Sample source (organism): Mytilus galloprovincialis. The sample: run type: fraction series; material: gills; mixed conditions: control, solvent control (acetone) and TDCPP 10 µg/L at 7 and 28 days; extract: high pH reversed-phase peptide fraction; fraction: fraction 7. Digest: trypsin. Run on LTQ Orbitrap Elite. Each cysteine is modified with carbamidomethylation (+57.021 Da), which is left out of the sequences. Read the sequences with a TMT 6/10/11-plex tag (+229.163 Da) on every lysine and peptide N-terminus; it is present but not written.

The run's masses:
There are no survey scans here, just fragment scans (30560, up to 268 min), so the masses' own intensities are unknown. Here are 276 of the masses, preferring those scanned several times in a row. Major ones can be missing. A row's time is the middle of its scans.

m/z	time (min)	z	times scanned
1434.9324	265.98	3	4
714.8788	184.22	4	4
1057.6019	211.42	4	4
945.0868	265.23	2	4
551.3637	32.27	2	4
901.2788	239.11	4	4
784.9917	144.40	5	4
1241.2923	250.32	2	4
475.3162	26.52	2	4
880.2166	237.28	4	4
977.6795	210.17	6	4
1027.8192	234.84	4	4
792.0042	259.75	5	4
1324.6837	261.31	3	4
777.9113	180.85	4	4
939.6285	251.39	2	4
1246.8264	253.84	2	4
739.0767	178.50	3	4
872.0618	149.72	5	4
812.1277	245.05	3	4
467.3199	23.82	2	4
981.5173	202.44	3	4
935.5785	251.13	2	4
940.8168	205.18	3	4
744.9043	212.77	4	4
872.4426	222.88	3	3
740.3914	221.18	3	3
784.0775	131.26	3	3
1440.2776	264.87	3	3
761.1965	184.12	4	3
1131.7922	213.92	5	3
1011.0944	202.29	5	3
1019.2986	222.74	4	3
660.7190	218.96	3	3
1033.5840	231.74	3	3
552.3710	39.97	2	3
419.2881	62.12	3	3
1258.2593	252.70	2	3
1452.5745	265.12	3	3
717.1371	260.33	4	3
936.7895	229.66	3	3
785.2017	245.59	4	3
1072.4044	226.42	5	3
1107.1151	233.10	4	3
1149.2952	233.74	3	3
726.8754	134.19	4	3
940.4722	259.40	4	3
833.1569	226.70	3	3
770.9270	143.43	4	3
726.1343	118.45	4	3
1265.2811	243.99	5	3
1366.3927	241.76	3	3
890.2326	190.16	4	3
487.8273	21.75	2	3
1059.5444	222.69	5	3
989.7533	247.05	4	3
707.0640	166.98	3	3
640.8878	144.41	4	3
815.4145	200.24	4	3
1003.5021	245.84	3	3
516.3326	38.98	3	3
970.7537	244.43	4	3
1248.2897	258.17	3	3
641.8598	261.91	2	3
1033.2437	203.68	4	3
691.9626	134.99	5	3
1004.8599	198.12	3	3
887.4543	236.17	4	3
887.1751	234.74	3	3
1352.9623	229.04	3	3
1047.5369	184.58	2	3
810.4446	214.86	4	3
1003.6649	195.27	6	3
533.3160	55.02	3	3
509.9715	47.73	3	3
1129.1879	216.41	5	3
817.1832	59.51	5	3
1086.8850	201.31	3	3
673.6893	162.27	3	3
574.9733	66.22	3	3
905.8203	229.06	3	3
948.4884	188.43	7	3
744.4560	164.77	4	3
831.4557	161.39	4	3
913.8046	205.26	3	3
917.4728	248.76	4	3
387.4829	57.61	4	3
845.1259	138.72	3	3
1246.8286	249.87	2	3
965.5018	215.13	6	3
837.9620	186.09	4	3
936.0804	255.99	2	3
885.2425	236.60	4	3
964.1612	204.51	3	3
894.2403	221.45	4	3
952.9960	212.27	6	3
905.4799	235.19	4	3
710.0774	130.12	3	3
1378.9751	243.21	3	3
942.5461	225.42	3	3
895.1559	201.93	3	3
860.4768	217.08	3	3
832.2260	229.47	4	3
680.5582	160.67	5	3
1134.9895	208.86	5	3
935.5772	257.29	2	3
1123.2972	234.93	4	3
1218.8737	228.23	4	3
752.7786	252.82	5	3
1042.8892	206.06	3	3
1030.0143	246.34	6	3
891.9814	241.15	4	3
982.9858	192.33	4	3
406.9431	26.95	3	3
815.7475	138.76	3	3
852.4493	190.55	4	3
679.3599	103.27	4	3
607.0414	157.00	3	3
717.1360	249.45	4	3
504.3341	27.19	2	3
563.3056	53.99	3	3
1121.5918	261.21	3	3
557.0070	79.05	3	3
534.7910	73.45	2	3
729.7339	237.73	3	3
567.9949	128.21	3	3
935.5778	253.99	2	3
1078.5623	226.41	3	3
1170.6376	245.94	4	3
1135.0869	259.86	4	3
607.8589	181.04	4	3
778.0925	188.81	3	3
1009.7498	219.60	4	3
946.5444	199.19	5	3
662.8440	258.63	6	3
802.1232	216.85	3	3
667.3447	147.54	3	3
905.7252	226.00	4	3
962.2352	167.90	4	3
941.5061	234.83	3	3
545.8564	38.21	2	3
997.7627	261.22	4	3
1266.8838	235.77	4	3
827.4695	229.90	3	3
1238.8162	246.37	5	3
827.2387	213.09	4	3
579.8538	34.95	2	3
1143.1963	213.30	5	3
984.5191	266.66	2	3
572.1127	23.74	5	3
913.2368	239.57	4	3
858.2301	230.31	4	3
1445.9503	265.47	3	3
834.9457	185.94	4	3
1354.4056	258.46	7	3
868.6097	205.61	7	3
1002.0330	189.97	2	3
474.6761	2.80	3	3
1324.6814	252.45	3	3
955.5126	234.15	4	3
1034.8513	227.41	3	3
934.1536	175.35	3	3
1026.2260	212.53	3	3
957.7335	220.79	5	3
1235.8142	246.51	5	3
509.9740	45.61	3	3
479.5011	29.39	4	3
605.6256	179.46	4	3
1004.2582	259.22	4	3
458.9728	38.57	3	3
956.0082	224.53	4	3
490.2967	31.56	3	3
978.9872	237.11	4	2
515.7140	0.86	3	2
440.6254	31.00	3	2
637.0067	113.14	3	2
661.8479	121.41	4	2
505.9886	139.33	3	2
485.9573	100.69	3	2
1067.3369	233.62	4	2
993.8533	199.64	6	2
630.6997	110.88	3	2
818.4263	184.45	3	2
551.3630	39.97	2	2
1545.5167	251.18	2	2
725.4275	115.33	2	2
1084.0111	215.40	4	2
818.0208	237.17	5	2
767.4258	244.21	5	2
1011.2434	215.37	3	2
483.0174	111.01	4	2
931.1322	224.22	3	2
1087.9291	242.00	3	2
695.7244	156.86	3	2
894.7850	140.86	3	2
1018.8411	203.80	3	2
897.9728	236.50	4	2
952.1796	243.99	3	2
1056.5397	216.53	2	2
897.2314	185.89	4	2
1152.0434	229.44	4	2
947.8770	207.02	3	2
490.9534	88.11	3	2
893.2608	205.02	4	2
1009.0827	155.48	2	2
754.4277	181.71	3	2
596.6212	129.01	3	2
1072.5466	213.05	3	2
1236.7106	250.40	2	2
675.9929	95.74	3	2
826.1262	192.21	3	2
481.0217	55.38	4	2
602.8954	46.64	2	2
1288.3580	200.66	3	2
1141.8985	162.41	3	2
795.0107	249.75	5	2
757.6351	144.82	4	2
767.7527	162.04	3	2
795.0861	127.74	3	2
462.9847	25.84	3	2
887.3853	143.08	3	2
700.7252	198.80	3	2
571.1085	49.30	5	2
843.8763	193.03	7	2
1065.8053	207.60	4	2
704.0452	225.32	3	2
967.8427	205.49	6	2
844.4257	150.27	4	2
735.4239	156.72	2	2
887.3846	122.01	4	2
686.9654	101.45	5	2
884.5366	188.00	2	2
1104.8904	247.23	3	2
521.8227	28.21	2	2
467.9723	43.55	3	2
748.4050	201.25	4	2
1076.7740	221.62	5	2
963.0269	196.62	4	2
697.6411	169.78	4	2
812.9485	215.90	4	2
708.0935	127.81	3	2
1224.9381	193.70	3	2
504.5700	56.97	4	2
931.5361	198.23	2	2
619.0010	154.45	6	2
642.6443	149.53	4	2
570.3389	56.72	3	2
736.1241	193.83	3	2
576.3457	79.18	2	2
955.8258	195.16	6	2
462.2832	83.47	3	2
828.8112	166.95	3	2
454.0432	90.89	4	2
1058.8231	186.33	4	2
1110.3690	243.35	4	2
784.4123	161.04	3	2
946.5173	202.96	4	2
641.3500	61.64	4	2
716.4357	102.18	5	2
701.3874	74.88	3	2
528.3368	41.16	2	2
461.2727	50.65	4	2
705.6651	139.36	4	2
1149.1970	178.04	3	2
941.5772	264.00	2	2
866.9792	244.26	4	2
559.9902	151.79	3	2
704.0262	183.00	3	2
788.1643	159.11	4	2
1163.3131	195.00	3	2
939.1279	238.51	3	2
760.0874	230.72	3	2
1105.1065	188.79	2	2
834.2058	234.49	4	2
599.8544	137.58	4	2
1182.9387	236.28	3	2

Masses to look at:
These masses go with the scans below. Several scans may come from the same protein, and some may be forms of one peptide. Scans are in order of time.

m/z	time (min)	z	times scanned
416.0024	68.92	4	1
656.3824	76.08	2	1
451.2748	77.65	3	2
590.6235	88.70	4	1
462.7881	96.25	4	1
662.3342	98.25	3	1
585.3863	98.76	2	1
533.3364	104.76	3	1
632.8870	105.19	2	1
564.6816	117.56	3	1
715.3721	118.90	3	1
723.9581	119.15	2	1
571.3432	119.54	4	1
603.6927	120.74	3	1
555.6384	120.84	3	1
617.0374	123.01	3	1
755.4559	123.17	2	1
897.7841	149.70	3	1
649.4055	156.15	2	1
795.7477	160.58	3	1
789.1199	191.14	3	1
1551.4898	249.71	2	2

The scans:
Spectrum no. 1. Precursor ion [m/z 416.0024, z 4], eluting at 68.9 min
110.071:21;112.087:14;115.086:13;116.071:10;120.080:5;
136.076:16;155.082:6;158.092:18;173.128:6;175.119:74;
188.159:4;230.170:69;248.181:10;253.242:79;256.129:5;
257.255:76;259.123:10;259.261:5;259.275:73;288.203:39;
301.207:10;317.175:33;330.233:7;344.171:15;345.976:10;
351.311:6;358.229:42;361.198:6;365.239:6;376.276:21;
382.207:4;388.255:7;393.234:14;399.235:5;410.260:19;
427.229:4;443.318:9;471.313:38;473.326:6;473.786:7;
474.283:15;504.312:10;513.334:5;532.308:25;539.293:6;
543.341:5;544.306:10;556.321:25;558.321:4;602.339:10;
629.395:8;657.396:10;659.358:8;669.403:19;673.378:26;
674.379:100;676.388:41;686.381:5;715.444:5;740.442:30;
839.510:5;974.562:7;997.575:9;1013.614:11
Proposed sequence: unknown

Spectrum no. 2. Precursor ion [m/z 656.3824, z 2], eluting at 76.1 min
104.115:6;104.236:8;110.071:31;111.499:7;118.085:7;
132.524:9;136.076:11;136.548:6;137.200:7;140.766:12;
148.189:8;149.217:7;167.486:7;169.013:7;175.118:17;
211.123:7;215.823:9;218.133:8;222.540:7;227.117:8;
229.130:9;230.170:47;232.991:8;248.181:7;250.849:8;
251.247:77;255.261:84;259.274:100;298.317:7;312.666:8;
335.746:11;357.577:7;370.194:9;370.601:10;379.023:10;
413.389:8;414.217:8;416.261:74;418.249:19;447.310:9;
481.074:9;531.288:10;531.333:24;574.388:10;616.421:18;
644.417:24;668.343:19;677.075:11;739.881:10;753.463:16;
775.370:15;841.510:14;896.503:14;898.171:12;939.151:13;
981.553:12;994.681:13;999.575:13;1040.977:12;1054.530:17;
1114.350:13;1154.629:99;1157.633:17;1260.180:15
Proposed sequence: TSLIHDGLAR
Match probability: 99%
Runners-up: nothing close
Protein: 40S ribosomal protein S12 (MGAL_10B089886, A0A8B6D961)
Ions assigned: 416.261: y4 | 230.170: cleaved tag | 110.071: imm H | 531.333: b3 | 644.417: b4 | 418.249: b2 | 668.343: y6 | 616.421: a4 | 175.118: y1 | 896.503: b6 | 981.553: y9 | 531.288: y5 | 229.130: y2-NH3

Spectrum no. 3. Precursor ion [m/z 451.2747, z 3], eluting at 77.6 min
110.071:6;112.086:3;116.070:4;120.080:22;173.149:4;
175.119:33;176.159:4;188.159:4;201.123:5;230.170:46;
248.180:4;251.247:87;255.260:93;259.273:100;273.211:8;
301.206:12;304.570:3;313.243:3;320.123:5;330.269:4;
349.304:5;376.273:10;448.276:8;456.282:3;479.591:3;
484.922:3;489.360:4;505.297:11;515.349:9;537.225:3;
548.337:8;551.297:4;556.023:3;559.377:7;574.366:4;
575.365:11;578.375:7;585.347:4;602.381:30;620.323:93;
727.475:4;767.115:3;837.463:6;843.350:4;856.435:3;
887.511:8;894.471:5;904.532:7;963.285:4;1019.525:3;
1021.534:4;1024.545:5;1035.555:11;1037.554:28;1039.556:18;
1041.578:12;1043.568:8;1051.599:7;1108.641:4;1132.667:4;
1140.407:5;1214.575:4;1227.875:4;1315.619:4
Proposed sequence: AFGDISKR
Match probability: 95%
Runners-up: nothing close
Protein: FUN14 domain-containing protein 1 (MGAL_10B024235, A0A8B6C2L2)
Ions assigned: 620.323: b4 | 230.170: cleaved tag | 175.119: y1 | 602.381: y3-NH3 | 120.080: imm F | 301.206: b1 | 505.297: b3 | 515.349: y2-NH3 | 448.276: b2 | 273.211: a1 | 887.511: y6-NH3 | 1051.599: y7 | 904.532: y6 | 320.123: internal FGD | 112.086: imm R-NH3

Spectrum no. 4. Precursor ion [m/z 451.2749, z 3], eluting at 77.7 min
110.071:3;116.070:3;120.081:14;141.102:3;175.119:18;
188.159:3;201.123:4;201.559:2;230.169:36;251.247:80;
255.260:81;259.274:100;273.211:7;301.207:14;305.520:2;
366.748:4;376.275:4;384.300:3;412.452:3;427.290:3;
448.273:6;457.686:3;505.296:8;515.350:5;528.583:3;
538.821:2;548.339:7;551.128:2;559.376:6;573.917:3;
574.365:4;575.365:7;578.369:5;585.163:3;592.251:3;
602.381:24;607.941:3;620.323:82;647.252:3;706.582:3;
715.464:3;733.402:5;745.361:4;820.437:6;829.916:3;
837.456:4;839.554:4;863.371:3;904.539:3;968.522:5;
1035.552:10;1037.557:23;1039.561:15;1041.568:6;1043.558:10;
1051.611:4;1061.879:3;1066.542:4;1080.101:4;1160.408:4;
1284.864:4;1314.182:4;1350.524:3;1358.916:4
Same precursor as scan 3 and at about the same time. Shared peaks include that scan's b1, b2, b3, b4, y1, y6 and y7.
Proposed sequence: AFGDISKR
Match probability: 99%
Runners-up: nothing close
Protein: FUN14 domain-containing protein 1 (MGAL_10B024235, A0A8B6C2L2)
Ions assigned: 620.323: b4 | 230.169: cleaved tag | 602.381: y3-NH3 | 175.119: y1 | 120.081: imm F | 301.207: b1 | 505.296: b3 | 273.211: a1 | 820.437: b6 | 448.273: b2 | 733.402: b5 | 515.350: y2-NH3 | 366.748: y4^2+ | 1051.611: y7 | 715.464: y4-NH3 | 904.539: y6

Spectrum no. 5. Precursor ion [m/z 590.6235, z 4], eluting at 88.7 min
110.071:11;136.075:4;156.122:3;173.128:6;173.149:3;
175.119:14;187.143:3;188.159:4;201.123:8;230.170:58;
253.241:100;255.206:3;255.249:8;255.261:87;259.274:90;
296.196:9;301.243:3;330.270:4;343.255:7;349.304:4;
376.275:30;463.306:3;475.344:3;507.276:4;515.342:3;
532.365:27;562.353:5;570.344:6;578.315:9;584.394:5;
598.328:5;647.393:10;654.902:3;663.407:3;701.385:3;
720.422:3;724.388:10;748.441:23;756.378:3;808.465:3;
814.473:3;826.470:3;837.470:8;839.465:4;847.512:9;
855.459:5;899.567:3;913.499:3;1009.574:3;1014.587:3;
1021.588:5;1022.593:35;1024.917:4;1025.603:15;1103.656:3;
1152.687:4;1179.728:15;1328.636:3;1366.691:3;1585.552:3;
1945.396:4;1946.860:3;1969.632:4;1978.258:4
Proposed sequence: VKPDKTGVVTDGVK
Match probability: 90%
Runners-up: nothing close
Protein: Electron transfer flavoprotein subunit beta (MGAL_10B014513, A0A8B6FWX7)
Ions assigned: 230.170: cleaved tag | 376.275: y1 | 532.365: y3 | 748.441: y5 | 647.393: y4 | 847.512: y6 | 301.243: a1 | 475.344: y2 | 515.342: y3-NH3

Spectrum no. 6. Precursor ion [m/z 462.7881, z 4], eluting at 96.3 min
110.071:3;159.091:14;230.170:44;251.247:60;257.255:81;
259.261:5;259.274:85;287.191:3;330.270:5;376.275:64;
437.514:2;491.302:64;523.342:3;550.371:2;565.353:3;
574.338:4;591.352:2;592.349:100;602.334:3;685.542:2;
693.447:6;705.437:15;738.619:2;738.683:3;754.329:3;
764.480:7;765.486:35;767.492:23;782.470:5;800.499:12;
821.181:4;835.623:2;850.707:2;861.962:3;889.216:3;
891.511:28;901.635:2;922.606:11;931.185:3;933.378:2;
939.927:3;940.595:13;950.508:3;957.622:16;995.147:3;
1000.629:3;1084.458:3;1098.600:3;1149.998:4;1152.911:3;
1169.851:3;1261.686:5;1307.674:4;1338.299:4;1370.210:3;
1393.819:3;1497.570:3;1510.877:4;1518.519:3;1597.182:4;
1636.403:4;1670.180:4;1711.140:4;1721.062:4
Proposed sequence: RKVDWLTDK
Match probability: 99%
Runners-up: nothing close
Protein: RNA helicase (MGAL_10B032389, A0A8B6F7Z1)
Ions assigned: 592.349: y3 | 376.275: y1 | 491.302: y2 | 230.170: cleaved tag | 891.511: y5 | 957.622: b4 | 705.437: y4 | 159.091: imm W | 940.595: b4-NH3 | 574.338: y3-H2O

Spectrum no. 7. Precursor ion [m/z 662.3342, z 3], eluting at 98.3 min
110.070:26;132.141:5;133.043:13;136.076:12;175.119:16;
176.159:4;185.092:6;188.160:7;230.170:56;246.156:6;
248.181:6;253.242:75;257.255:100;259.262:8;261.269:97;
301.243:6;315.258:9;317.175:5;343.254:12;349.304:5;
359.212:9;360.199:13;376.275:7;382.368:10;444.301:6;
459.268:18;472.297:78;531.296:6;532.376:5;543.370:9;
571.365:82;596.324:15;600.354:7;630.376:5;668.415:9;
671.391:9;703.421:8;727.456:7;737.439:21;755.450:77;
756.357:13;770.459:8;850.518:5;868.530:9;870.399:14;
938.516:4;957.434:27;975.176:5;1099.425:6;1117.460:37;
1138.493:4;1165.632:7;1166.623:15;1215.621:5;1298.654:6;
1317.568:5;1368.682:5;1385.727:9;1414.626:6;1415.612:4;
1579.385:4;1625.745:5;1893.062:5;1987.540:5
Proposed sequence: IEVPSICSNCHVNAR
Match probability: 99%
Runners-up: nothing close
Protein: Nidogen (Entactin) (MGAL_10B075923, A0A8B6DPC7)
Ions assigned: 571.365: b3 | 472.297: b2 | 755.450: b5 | 230.170: cleaved tag | 1117.460: y9 | 957.434: y8 | 110.070: imm H | 737.439: b5-H2O | 459.268: y4 | 175.119: y1 | 596.324: y5 | 870.399: y7 | 756.357: y6 | 133.043: imm C(cam) | 360.199: y3 | 343.254: b1 | 868.530: b6 | 543.370: a3 | 315.258: a1 | 668.415: b4 | 727.456: a5 | 1414.626: y12 | 444.301: a2 | 185.092: internal PS | 246.156: y2 | 1317.568: y11 | 850.518: b6-H2O

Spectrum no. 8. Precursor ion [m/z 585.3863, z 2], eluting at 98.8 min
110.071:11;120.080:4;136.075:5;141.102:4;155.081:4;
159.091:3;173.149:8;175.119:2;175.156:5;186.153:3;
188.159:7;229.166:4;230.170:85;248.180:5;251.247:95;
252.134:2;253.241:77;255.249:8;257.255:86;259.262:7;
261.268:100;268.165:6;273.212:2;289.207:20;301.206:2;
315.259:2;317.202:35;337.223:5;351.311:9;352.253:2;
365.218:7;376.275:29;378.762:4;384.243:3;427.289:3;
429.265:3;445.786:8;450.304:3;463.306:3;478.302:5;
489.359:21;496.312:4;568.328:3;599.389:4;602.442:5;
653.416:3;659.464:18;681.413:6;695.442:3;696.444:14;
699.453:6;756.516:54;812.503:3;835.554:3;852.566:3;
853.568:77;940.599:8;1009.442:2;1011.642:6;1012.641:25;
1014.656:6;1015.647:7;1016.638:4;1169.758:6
Proposed sequence: SPPGLLK
Match probability: 99%
Runners-up: nothing close
Protein: Polypeptide N-acetylgalactosaminyltransferase (MGAL_10B044105, A0A8B6E6U1)
Ions assigned: 230.170: cleaved tag | 853.568: y6 | 756.516: y5 | 317.202: b1 | 376.275: y1 | 489.359: y2 | 289.207: a1 | 659.464: y4 | 365.218: internal PPGL | 1169.758: precursor | 681.413: b5 | 268.165: internal PGL | 478.302: internal PPGLL | 602.442: y3 | 378.762: y5^2+ | 653.416: a5 | 427.289: y6^2+ | 568.328: b4 | 252.134: internal PPG

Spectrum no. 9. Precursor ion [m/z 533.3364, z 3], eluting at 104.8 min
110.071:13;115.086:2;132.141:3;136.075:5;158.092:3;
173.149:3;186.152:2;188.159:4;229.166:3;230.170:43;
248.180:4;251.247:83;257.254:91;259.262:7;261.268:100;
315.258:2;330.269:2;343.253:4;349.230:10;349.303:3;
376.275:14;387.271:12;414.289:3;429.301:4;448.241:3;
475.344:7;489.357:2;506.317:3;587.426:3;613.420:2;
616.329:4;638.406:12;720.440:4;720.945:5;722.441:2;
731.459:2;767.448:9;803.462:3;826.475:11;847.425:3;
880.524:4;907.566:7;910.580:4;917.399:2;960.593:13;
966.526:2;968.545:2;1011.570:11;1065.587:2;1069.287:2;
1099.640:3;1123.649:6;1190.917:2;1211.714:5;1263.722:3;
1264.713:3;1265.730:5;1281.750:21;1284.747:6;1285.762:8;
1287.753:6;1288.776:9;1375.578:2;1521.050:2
Proposed sequence: KMLEYVK
Match probability: 90%
Runners-up: nothing close
Protein: Enoyl-CoA delta isomerase 1, mitochondrial (MGAL_10B027626, A0A8B6DKX6)
Ions assigned: 230.170: cleaved tag | 376.275: y1 | 960.593: b4 | 638.406: y3 | 1011.570: y6 | 767.448: y4 | 475.344: y2 | 1123.649: b5 | 136.075: imm Y | 880.524: y5 | 587.426: b1

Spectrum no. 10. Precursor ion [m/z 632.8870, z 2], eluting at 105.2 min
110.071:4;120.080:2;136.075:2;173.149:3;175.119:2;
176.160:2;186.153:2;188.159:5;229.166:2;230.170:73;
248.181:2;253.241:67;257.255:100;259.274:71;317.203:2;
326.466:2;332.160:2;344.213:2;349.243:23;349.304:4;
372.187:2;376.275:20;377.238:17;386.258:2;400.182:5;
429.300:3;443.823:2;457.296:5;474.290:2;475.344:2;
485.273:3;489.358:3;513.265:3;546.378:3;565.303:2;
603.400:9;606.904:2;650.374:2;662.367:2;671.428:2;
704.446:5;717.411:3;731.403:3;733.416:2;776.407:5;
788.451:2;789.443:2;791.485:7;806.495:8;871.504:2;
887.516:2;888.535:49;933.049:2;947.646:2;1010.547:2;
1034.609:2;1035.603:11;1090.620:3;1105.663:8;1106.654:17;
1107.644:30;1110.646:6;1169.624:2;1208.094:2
Proposed sequence: FPSTNIK
Match probability: 99%
Runners-up: nothing close
Protein: Forkhead box protein K (MGAL_10B092648, A0A8B6FRZ6)
Ions assigned: 230.170: cleaved tag | 888.535: y6 | 349.243: a1 | 376.275: y1 | 377.238: b1 | 603.400: y3 | 791.485: y5 | 704.446: y4 | 400.182: internal PSTN | 776.407: b5 | 489.358: y2 | 513.265: internal PSTNI | 662.367: b4 | 474.290: b2 | 344.213: y4-NH3^2+ | 120.080: imm F

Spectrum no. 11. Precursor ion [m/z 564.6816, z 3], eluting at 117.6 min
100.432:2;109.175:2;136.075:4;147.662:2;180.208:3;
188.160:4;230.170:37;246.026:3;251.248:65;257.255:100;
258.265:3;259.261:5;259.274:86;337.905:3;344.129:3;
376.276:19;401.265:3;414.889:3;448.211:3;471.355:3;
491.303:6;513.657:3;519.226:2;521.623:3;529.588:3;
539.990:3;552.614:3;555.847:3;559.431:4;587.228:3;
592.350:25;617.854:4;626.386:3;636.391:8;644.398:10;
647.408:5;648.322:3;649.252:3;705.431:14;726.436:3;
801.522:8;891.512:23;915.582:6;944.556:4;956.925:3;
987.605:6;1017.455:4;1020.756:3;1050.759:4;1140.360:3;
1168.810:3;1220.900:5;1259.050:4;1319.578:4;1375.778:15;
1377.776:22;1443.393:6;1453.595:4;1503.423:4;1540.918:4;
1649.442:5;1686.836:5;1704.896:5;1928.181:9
Relative to scan 6, the neutral mass is about 156.10 Da lighter. Shared peaks include scan 6's y1, y2, y3, y4 and y5. Shifted by that mass: that scan's b4 to 801.522 (b3 here).
Proposed sequence: KVDWLTDK
Match probability: 98%
Runners-up: nothing close
Protein: RNA helicase (MGAL_10B032389, A0A8B6F7Z1)
Ions assigned: 230.170: cleaved tag | 592.350: y3 | 891.512: y5 | 376.276: y1 | 705.431: y4 | 801.522: b3 | 491.303: y2 | 987.605: b4 | 559.431: a1 | 401.265: b3^2+

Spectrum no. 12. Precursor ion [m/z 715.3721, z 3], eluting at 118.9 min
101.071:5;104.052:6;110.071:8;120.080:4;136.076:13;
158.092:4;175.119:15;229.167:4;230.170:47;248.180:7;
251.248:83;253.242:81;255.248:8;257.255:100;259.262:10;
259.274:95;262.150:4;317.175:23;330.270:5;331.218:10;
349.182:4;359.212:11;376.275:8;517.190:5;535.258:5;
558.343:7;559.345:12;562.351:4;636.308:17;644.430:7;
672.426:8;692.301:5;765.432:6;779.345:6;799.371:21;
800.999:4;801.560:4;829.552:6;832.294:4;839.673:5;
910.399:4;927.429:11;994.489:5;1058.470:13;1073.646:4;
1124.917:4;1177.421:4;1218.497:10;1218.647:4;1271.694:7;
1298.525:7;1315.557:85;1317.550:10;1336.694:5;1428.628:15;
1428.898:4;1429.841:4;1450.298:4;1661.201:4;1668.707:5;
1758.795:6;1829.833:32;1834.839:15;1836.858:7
Proposed sequence: EKLPCMQYTWSSR
Match probability: 99%
Runners-up: nothing close
Protein: Tripeptidyl-peptidase 2 (MGAL_10B047648, A0A8B6H8W7)
Ions assigned: 1315.557: y10 | 230.170: cleaved tag | 799.371: y6 | 636.308: y5 | 175.119: y1 | 1428.628: y11 | 1058.470: y8 | 136.076: imm Y | 359.212: b1 | 927.429: y7 | 331.218: a1 | 1218.497: y9 | 1298.525: y10-NH3 | 829.552: b3 | 104.052: imm M | 535.258: y4 | 517.190: internal PCMQ | 101.071: imm Q | 801.560: a3 | 910.399: y7-NH3 | 262.150: y2 | 158.092: y1-NH3 | 349.182: y3

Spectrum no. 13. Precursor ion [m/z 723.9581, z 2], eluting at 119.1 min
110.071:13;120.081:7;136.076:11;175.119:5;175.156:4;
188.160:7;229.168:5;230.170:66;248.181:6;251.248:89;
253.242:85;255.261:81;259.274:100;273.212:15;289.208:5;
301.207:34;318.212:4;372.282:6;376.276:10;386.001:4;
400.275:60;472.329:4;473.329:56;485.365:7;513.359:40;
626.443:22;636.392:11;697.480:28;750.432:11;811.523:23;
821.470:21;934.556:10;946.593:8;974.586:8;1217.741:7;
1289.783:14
Proposed sequence: AVIIANYPK
Match probability: 99%
Runners-up: nothing close
Protein: Di-N-acetylchitobiase (MGAL_10B002539, A0A8B6EFJ4)
Ions assigned: 230.170: cleaved tag | 400.275: b2 | 473.329: y2 | 513.359: b3 | 301.207: b1 | 697.480: b5 | 811.523: b6 | 626.443: b4 | 821.470: y5 | 273.212: a1 | 136.076: imm Y | 636.392: y3 | 750.432: y4 | 934.556: y6 | 376.276: y1 | 946.593: a7 | 974.586: b7 | 485.365: a3 | 372.282: a2

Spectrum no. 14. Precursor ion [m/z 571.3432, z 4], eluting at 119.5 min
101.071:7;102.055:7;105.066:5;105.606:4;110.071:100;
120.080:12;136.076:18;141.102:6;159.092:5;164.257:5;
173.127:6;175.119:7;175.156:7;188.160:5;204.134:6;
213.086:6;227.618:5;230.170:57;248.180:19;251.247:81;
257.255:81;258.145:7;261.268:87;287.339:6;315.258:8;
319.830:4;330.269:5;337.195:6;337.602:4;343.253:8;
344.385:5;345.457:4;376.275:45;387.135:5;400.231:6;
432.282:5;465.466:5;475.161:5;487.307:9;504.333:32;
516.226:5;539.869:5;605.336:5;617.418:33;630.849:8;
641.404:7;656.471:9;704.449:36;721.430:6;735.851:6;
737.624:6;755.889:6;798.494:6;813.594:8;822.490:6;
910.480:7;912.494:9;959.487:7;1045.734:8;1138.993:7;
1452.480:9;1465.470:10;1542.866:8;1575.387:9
Proposed sequence: LLKPCEIEHSLQK
Match probability: 99%
Runners-up: nothing close
Protein: carnitine O-palmitoyltransferase (MGAL_10B002135, A0A8B6HC72)
Ions assigned: 110.071: imm H | 230.170: cleaved tag | 376.275: y1 | 704.449: y4 | 617.418: y3 | 504.333: y2 | 487.307: y2-NH3 | 315.258: a1 | 813.594: b3 | 343.253: b1 | 101.071: imm Q | 102.055: imm E | 721.430: b8^2+ | 387.135: internal PCE

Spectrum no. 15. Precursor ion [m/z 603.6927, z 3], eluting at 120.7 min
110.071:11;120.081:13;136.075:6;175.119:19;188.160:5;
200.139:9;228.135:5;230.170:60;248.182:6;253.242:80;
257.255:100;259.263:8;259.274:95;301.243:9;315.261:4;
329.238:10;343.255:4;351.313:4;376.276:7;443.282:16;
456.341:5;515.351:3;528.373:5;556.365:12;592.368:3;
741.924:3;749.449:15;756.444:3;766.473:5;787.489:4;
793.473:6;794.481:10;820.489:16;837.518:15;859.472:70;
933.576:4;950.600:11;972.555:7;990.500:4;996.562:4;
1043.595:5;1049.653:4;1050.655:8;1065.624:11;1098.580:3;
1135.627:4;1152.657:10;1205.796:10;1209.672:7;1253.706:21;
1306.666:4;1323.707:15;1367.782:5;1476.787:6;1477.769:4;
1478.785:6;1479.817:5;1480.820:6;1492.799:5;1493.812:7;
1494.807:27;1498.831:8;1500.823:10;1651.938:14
Proposed sequence: VNLTSDIAFSKR
Match probability: 99%
Runners-up: nothing close
Protein: Large ribosomal subunit protein eL22 (MGAL_10B090182, A0A8B6F9E7)
Ions assigned: 859.472: b6 | 230.170: cleaved tag | 1253.706: y9 | 175.119: y1 | 443.282: b2 | 820.489: y5-NH3 | 749.449: y4-NH3 | 837.518: y5 | 120.081: imm F | 556.365: b3 | 950.600: y6 | 1065.624: y7 | 1152.657: y8 | 329.238: b1 | 301.243: a1 | 972.555: b7 | 1480.820: y11 | 528.373: a3 | 1043.595: b8 | 766.473: y4 | 1135.627: y8-NH3 | 933.576: y6-NH3 | 515.351: y2-NH3 | 592.368: internal FSK

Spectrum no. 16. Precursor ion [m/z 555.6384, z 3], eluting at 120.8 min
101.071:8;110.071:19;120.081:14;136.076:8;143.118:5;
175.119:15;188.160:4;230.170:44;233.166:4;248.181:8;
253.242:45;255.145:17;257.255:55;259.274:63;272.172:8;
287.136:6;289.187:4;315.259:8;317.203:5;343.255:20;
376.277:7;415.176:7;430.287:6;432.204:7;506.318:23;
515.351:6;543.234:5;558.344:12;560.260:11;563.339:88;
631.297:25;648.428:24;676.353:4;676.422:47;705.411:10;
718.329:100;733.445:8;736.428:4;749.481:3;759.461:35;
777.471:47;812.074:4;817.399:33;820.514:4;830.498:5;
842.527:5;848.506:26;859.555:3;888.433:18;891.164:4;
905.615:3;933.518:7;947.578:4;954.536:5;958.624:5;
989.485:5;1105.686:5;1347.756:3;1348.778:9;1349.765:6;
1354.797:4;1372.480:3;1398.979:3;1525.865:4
Proposed sequence: LYGITAVSAQCPR
Match probability: 99%
Runners-up: nothing close
Protein: Nidogen (Entactin) (MGAL_10B075923, A0A8B6DPC7)
Ions assigned: 718.329: y6 | 563.339: b3 | 777.471: b5 | 676.422: b4 | 230.170: cleaved tag | 759.461: b5-H2O | 817.399: y7 | 848.506: b6 | 631.297: y5 | 648.428: a4 | 506.318: b2 | 343.255: b1 | 888.433: y8 | 255.145: y2-NH3 | 175.119: y1 | 560.260: y4 | 315.259: a1 | 136.076: imm Y | 272.172: y2 | 101.071: imm Q | 415.176: y3-NH3 | 432.204: y3 | 287.136: internal SAQ | 543.234: y4-NH3 | 830.498: b6-H2O | 989.485: y9 | 947.578: b7 | 820.514: a6 | 749.481: a5

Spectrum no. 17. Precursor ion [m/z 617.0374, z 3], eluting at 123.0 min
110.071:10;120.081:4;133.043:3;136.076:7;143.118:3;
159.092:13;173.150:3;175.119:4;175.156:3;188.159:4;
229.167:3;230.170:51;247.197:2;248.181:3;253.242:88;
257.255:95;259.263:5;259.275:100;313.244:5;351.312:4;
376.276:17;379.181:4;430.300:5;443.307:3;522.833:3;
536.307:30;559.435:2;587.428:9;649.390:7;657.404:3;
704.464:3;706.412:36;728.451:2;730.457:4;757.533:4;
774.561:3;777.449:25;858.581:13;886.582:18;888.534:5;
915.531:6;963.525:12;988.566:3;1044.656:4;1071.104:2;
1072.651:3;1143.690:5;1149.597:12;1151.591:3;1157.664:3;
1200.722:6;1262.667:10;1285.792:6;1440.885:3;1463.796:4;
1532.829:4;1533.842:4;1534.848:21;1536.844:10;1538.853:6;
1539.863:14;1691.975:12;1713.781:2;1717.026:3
Proposed sequence: KLGEWAGLCK
Match probability: 99%
Runners-up: nothing close
Protein: 40S ribosomal protein S12 (MGAL_10B089886, A0A8B6D961)
Ions assigned: 230.170: cleaved tag | 706.412: y4 | 536.307: y2 | 777.449: y5 | 886.582: b4 | 376.276: y1 | 159.092: imm W | 858.581: a4 | 1149.597: y8 | 963.525: y6 | 1262.667: y9 | 587.428: b1 | 649.390: y3 | 1200.722: b7 | 1143.690: b6 | 1044.656: a5 | 757.533: b3 | 133.043: imm C(cam) | 657.404: b8^2+ | 1072.651: b5 | 559.435: a1

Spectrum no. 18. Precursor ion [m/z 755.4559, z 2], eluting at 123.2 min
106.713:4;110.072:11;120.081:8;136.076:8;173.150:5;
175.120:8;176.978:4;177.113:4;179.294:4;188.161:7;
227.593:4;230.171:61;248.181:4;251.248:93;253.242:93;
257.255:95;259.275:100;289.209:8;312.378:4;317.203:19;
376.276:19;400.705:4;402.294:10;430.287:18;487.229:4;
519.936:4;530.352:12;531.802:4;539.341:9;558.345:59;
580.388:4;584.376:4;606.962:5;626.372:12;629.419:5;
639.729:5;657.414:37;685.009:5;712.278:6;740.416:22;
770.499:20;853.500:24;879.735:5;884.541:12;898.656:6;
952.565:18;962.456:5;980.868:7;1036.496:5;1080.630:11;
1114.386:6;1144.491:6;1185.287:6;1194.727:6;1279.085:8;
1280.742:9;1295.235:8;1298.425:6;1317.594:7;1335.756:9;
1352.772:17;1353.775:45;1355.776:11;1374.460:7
Proposed sequence: SLQVLNSYK
Match probability: 99%
Runners-up: nothing close
Protein: Cilia- and flagella-associated protein 263 (MGAL_10B007640, A0A8B6G7C8)
Ions assigned: 230.171: cleaved tag | 558.345: b3 | 657.414: b4 | 853.500: y5 | 740.416: y4 | 770.499: b5 | 317.203: b1 | 376.276: y1 | 430.287: b2 | 952.565: y6 | 884.541: b6 | 530.352: a3 | 626.372: y3 | 1080.630: y7 | 402.294: a2 | 539.341: y2 | 289.209: a1 | 136.076: imm Y | 629.419: a4

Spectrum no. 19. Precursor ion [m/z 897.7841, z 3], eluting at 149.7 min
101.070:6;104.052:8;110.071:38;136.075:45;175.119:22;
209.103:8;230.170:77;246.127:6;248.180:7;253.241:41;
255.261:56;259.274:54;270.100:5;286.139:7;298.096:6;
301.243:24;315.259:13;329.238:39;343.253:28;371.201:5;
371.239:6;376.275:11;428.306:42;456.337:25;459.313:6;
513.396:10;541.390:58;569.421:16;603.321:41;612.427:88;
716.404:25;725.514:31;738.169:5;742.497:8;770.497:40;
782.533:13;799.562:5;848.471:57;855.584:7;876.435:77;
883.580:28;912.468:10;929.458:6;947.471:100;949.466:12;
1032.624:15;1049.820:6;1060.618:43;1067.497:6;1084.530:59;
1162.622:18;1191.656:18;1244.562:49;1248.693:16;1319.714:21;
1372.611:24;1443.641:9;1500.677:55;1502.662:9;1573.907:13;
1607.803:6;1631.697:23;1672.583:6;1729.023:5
Proposed sequence: VVIALGDYMGAQCHACIGGTNVR
Match probability: 99%
Runners-up: nothing close
Protein: RNA helicase (MGAL_10B032389, A0A8B6F7Z1)
Ions assigned: 947.471: y9 | 612.427: b4 | 876.435: y8 | 230.170: cleaved tag | 1084.530: y10 | 541.390: b3 | 1500.677: y14 | 1244.562: y11 | 136.075: imm Y | 1060.618: b8 | 428.306: b2 | 603.321: y6 | 329.238: b1 | 110.071: imm H | 725.514: b5 | 716.404: y7 | 1372.611: y12 | 301.243: a1 | 175.119: y1 | 1319.714: b11 | 1191.656: b9 | 1248.693: b10 | 1032.624: a8 | 782.533: b6 | 513.396: a3 | 209.103: internal HA | 104.052: imm M | 286.139: internal LGD | 929.458: y9-H2O | 1067.497: y10-NH3 | 298.096: internal CH | 101.070: imm Q | 1607.803: b13 | 371.201: y3-NH3 | 270.100: internal CH-CO

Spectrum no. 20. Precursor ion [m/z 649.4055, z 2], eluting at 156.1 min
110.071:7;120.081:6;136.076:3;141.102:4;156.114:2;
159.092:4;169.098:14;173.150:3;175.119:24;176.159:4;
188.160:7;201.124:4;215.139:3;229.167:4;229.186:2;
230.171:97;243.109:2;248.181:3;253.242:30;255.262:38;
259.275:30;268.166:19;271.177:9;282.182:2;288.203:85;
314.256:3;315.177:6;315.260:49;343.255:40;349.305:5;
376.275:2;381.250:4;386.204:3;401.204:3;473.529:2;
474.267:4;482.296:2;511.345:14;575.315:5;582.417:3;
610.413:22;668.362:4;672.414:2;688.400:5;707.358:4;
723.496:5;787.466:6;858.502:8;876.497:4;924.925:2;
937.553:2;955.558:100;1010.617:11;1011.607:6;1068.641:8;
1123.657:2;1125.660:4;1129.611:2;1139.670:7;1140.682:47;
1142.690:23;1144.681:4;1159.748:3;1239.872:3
Proposed sequence: LPAVLTADLR
Match probability: 99%
Runners-up: nothing close
Protein: Electron transfer flavoprotein subunit beta (MGAL_10B014513, A0A8B6FWX7)
Ions assigned: 955.558: y9 | 230.171: cleaved tag | 288.203: y2 | 315.260: a1 | 343.255: b1 | 175.119: y1 | 610.413: b4 | 268.166: internal PAV | 511.345: b3 | 169.098: internal PA | 1010.617: b8 | 271.177: y2-NH3 | 858.502: y8 | 787.466: y7 | 575.315: y5 | 723.496: b5 | 688.400: y6 | 141.102: internal PA-CO | 474.267: y4 | 381.250: internal PAVL | 582.417: a4 | 215.139: internal LT | 386.204: y3-NH3 | 401.204: internal LTAD | 937.553: y9-H2O | 482.296: internal PAVLT

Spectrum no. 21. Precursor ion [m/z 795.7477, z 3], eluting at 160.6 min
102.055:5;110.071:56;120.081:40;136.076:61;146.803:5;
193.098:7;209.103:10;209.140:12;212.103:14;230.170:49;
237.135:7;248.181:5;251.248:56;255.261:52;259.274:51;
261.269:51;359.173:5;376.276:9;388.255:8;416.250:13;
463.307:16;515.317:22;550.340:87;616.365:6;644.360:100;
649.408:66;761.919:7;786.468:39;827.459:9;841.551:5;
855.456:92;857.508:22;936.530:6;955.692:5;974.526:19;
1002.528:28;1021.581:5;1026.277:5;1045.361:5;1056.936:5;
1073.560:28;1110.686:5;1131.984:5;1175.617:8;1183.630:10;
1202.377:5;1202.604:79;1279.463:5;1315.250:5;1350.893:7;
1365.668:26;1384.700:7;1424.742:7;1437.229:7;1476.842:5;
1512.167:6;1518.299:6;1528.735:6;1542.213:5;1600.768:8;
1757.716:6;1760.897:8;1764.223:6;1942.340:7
Proposed sequence: WVEPNFAEYYAHVSSK
Match probability: 99%
Runners-up: nothing close
Protein: NADH dehydrogenase [ubiquinone] 1 alpha subcomplex subunit 13 (MGAL_10B012297, A0A8B6CUD5)
Ions assigned: 644.360: b3 | 855.456: b5 | 550.340: y3 | 1202.604: b8 | 649.408: y4 | 136.076: imm Y | 110.071: imm H | 230.170: cleaved tag | 120.081: imm F | 786.468: y5 | 1073.560: b7 | 1002.528: b6 | 1365.668: b9 | 857.508: y6 | 515.317: b2 | 974.526: a6 | 463.307: y2 | 212.103: internal PN | 416.250: b1 | 209.140: internal HV-CO | 1183.630: y8 | 209.103: internal AH | 376.276: y1 | 827.459: a5 | 388.255: a1 | 237.135: internal HV | 616.365: a3 | 1528.735: b10 | 359.173: internal PNF | 102.055: imm E

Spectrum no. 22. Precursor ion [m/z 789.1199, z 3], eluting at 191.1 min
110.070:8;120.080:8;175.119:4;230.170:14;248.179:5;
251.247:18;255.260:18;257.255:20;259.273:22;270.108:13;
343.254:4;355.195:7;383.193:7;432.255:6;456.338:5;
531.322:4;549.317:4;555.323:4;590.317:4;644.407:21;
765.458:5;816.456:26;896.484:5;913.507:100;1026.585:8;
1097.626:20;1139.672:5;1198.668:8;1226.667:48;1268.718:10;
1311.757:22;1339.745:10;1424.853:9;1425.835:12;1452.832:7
Proposed sequence: WRPILSDELLPGDIVSIGR
Match probability: 99%
Runners-up: nothing close
Protein: Cation-transporting ATPase 13A1 (MGAL_10B069168, A0A8B6DZJ4)
Ions assigned: 913.507: y9 | 1226.667: b8 | 816.456: y8 | 1311.757: a9 | 644.407: y6 | 1097.626: b7 | 230.170: cleaved tag | 270.108: internal PGD | 1339.745: b9 | 1268.718: y12 | 1026.585: y10 | 1198.668: a8 | 383.193: internal LPGD | 1452.832: b10 | 432.255: y4 | 896.484: y9-NH3 | 765.458: b4-NH3 | 1139.672: y11 | 549.317: b7^2+ | 531.322: y5 | 555.323: b2-NH3 | 175.119: y1

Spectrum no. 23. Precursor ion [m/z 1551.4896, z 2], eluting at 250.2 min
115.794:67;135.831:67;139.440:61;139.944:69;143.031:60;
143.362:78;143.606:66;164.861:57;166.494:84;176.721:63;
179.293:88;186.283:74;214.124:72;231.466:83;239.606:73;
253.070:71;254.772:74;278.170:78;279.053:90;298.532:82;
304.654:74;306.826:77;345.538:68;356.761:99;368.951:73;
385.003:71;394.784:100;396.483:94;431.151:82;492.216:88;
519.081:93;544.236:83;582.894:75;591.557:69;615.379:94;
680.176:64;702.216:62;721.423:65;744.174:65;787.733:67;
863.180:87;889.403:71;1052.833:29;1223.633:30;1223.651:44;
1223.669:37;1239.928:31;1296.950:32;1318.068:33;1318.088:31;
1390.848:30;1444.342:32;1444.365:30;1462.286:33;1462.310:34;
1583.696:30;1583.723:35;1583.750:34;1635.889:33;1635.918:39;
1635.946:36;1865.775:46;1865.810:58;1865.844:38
Proposed sequence: unknown

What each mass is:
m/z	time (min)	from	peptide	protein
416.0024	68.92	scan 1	unlabelled	-
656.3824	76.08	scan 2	TSLIHDGLAR	40S ribosomal protein S12 (A0A8B6D961)
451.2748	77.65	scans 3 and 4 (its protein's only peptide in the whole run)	AFGDISKR	FUN14 domain-containing protein 1 (A0A8B6C2L2) (rests on one peptide)
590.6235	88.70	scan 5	VKPDKTGVVTDGVK	Electron transfer flavoprotein subunit beta (A0A8B6FWX7)
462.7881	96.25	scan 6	RKVDWLTDK	RNA helicase (A0A8B6F7Z1)
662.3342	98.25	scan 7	IEVPSICSNCHVNAR	Nidogen (Entactin) (A0A8B6DPC7)
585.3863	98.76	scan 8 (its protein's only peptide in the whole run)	SPPGLLK	Polypeptide N-acetylgalactosaminyltransferase (A0A8B6E6U1) (rests on one peptide)
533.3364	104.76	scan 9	KMLEYVK	Enoyl-CoA delta isomerase 1, mitochondrial (A0A8B6DKX6)
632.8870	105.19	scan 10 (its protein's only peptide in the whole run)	FPSTNIK	Forkhead box protein K (A0A8B6FRZ6) (rests on one peptide)
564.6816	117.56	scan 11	KVDWLTDK	RNA helicase (A0A8B6F7Z1)
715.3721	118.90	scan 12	EKLPCMQYTWSSR	Tripeptidyl-peptidase 2 (A0A8B6H8W7)
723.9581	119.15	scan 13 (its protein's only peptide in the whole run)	AVIIANYPK	Di-N-acetylchitobiase (A0A8B6EFJ4) (rests on one peptide)
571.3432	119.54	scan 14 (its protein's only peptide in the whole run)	LLKPCEIEHSLQK	carnitine O-palmitoyltransferase (A0A8B6HC72) (rests on one peptide)
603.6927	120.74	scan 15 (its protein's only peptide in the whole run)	VNLTSDIAFSKR	Large ribosomal subunit protein eL22 (A0A8B6F9E7) (rests on one peptide)
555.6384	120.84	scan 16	LYGITAVSAQCPR	Nidogen (Entactin) (A0A8B6DPC7)
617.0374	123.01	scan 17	KLGEWAGLCK	40S ribosomal protein S12 (A0A8B6D961)
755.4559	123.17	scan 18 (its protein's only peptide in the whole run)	SLQVLNSYK	Cilia- and flagella-associated protein 263 (A0A8B6G7C8) (rests on one peptide)
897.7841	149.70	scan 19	VVIALGDYMGAQCHACIGGTNVR	RNA helicase (A0A8B6F7Z1)
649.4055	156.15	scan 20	LPAVLTADLR	Electron transfer flavoprotein subunit beta (A0A8B6FWX7)
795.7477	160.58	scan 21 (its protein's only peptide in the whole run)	WVEPNFAEYYAHVSSK	NADH dehydrogenase [ubiquinone] 1 alpha subcomplex subunit 13 (A0A8B6CUD5) (rests on one peptide)
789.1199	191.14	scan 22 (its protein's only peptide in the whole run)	WRPILSDELLPGDIVSIGR	Cation-transporting ATPase 13A1 (A0A8B6DZJ4) (rests on one peptide)
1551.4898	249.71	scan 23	unlabelled	-

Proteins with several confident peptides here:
- Scans 2 and 17: 2 peptides of 40S ribosomal protein S12 (MGAL_10B089886, A0A8B6D961). These scans cover residues 30-39 and 90-99 of its 138 residues.
- Scans 5 and 20: 2 peptides of Electron transfer flavoprotein subunit beta (MGAL_10B014513, A0A8B6FWX7). These scans cover residues 115-128 and 270-279 of its 348 residues.
- Scans 6, 11 and 19: 3 peptides of RNA helicase (MGAL_10B032389, A0A8B6F7Z1). These scans cover residues 273-295 and 436-444 of its 559 residues.
- Scans 7 and 16: 2 peptides of Nidogen (Entactin) (MGAL_10B075923, A0A8B6DPC7). These scans cover residues 143-157 and 609-621 of its 667 residues.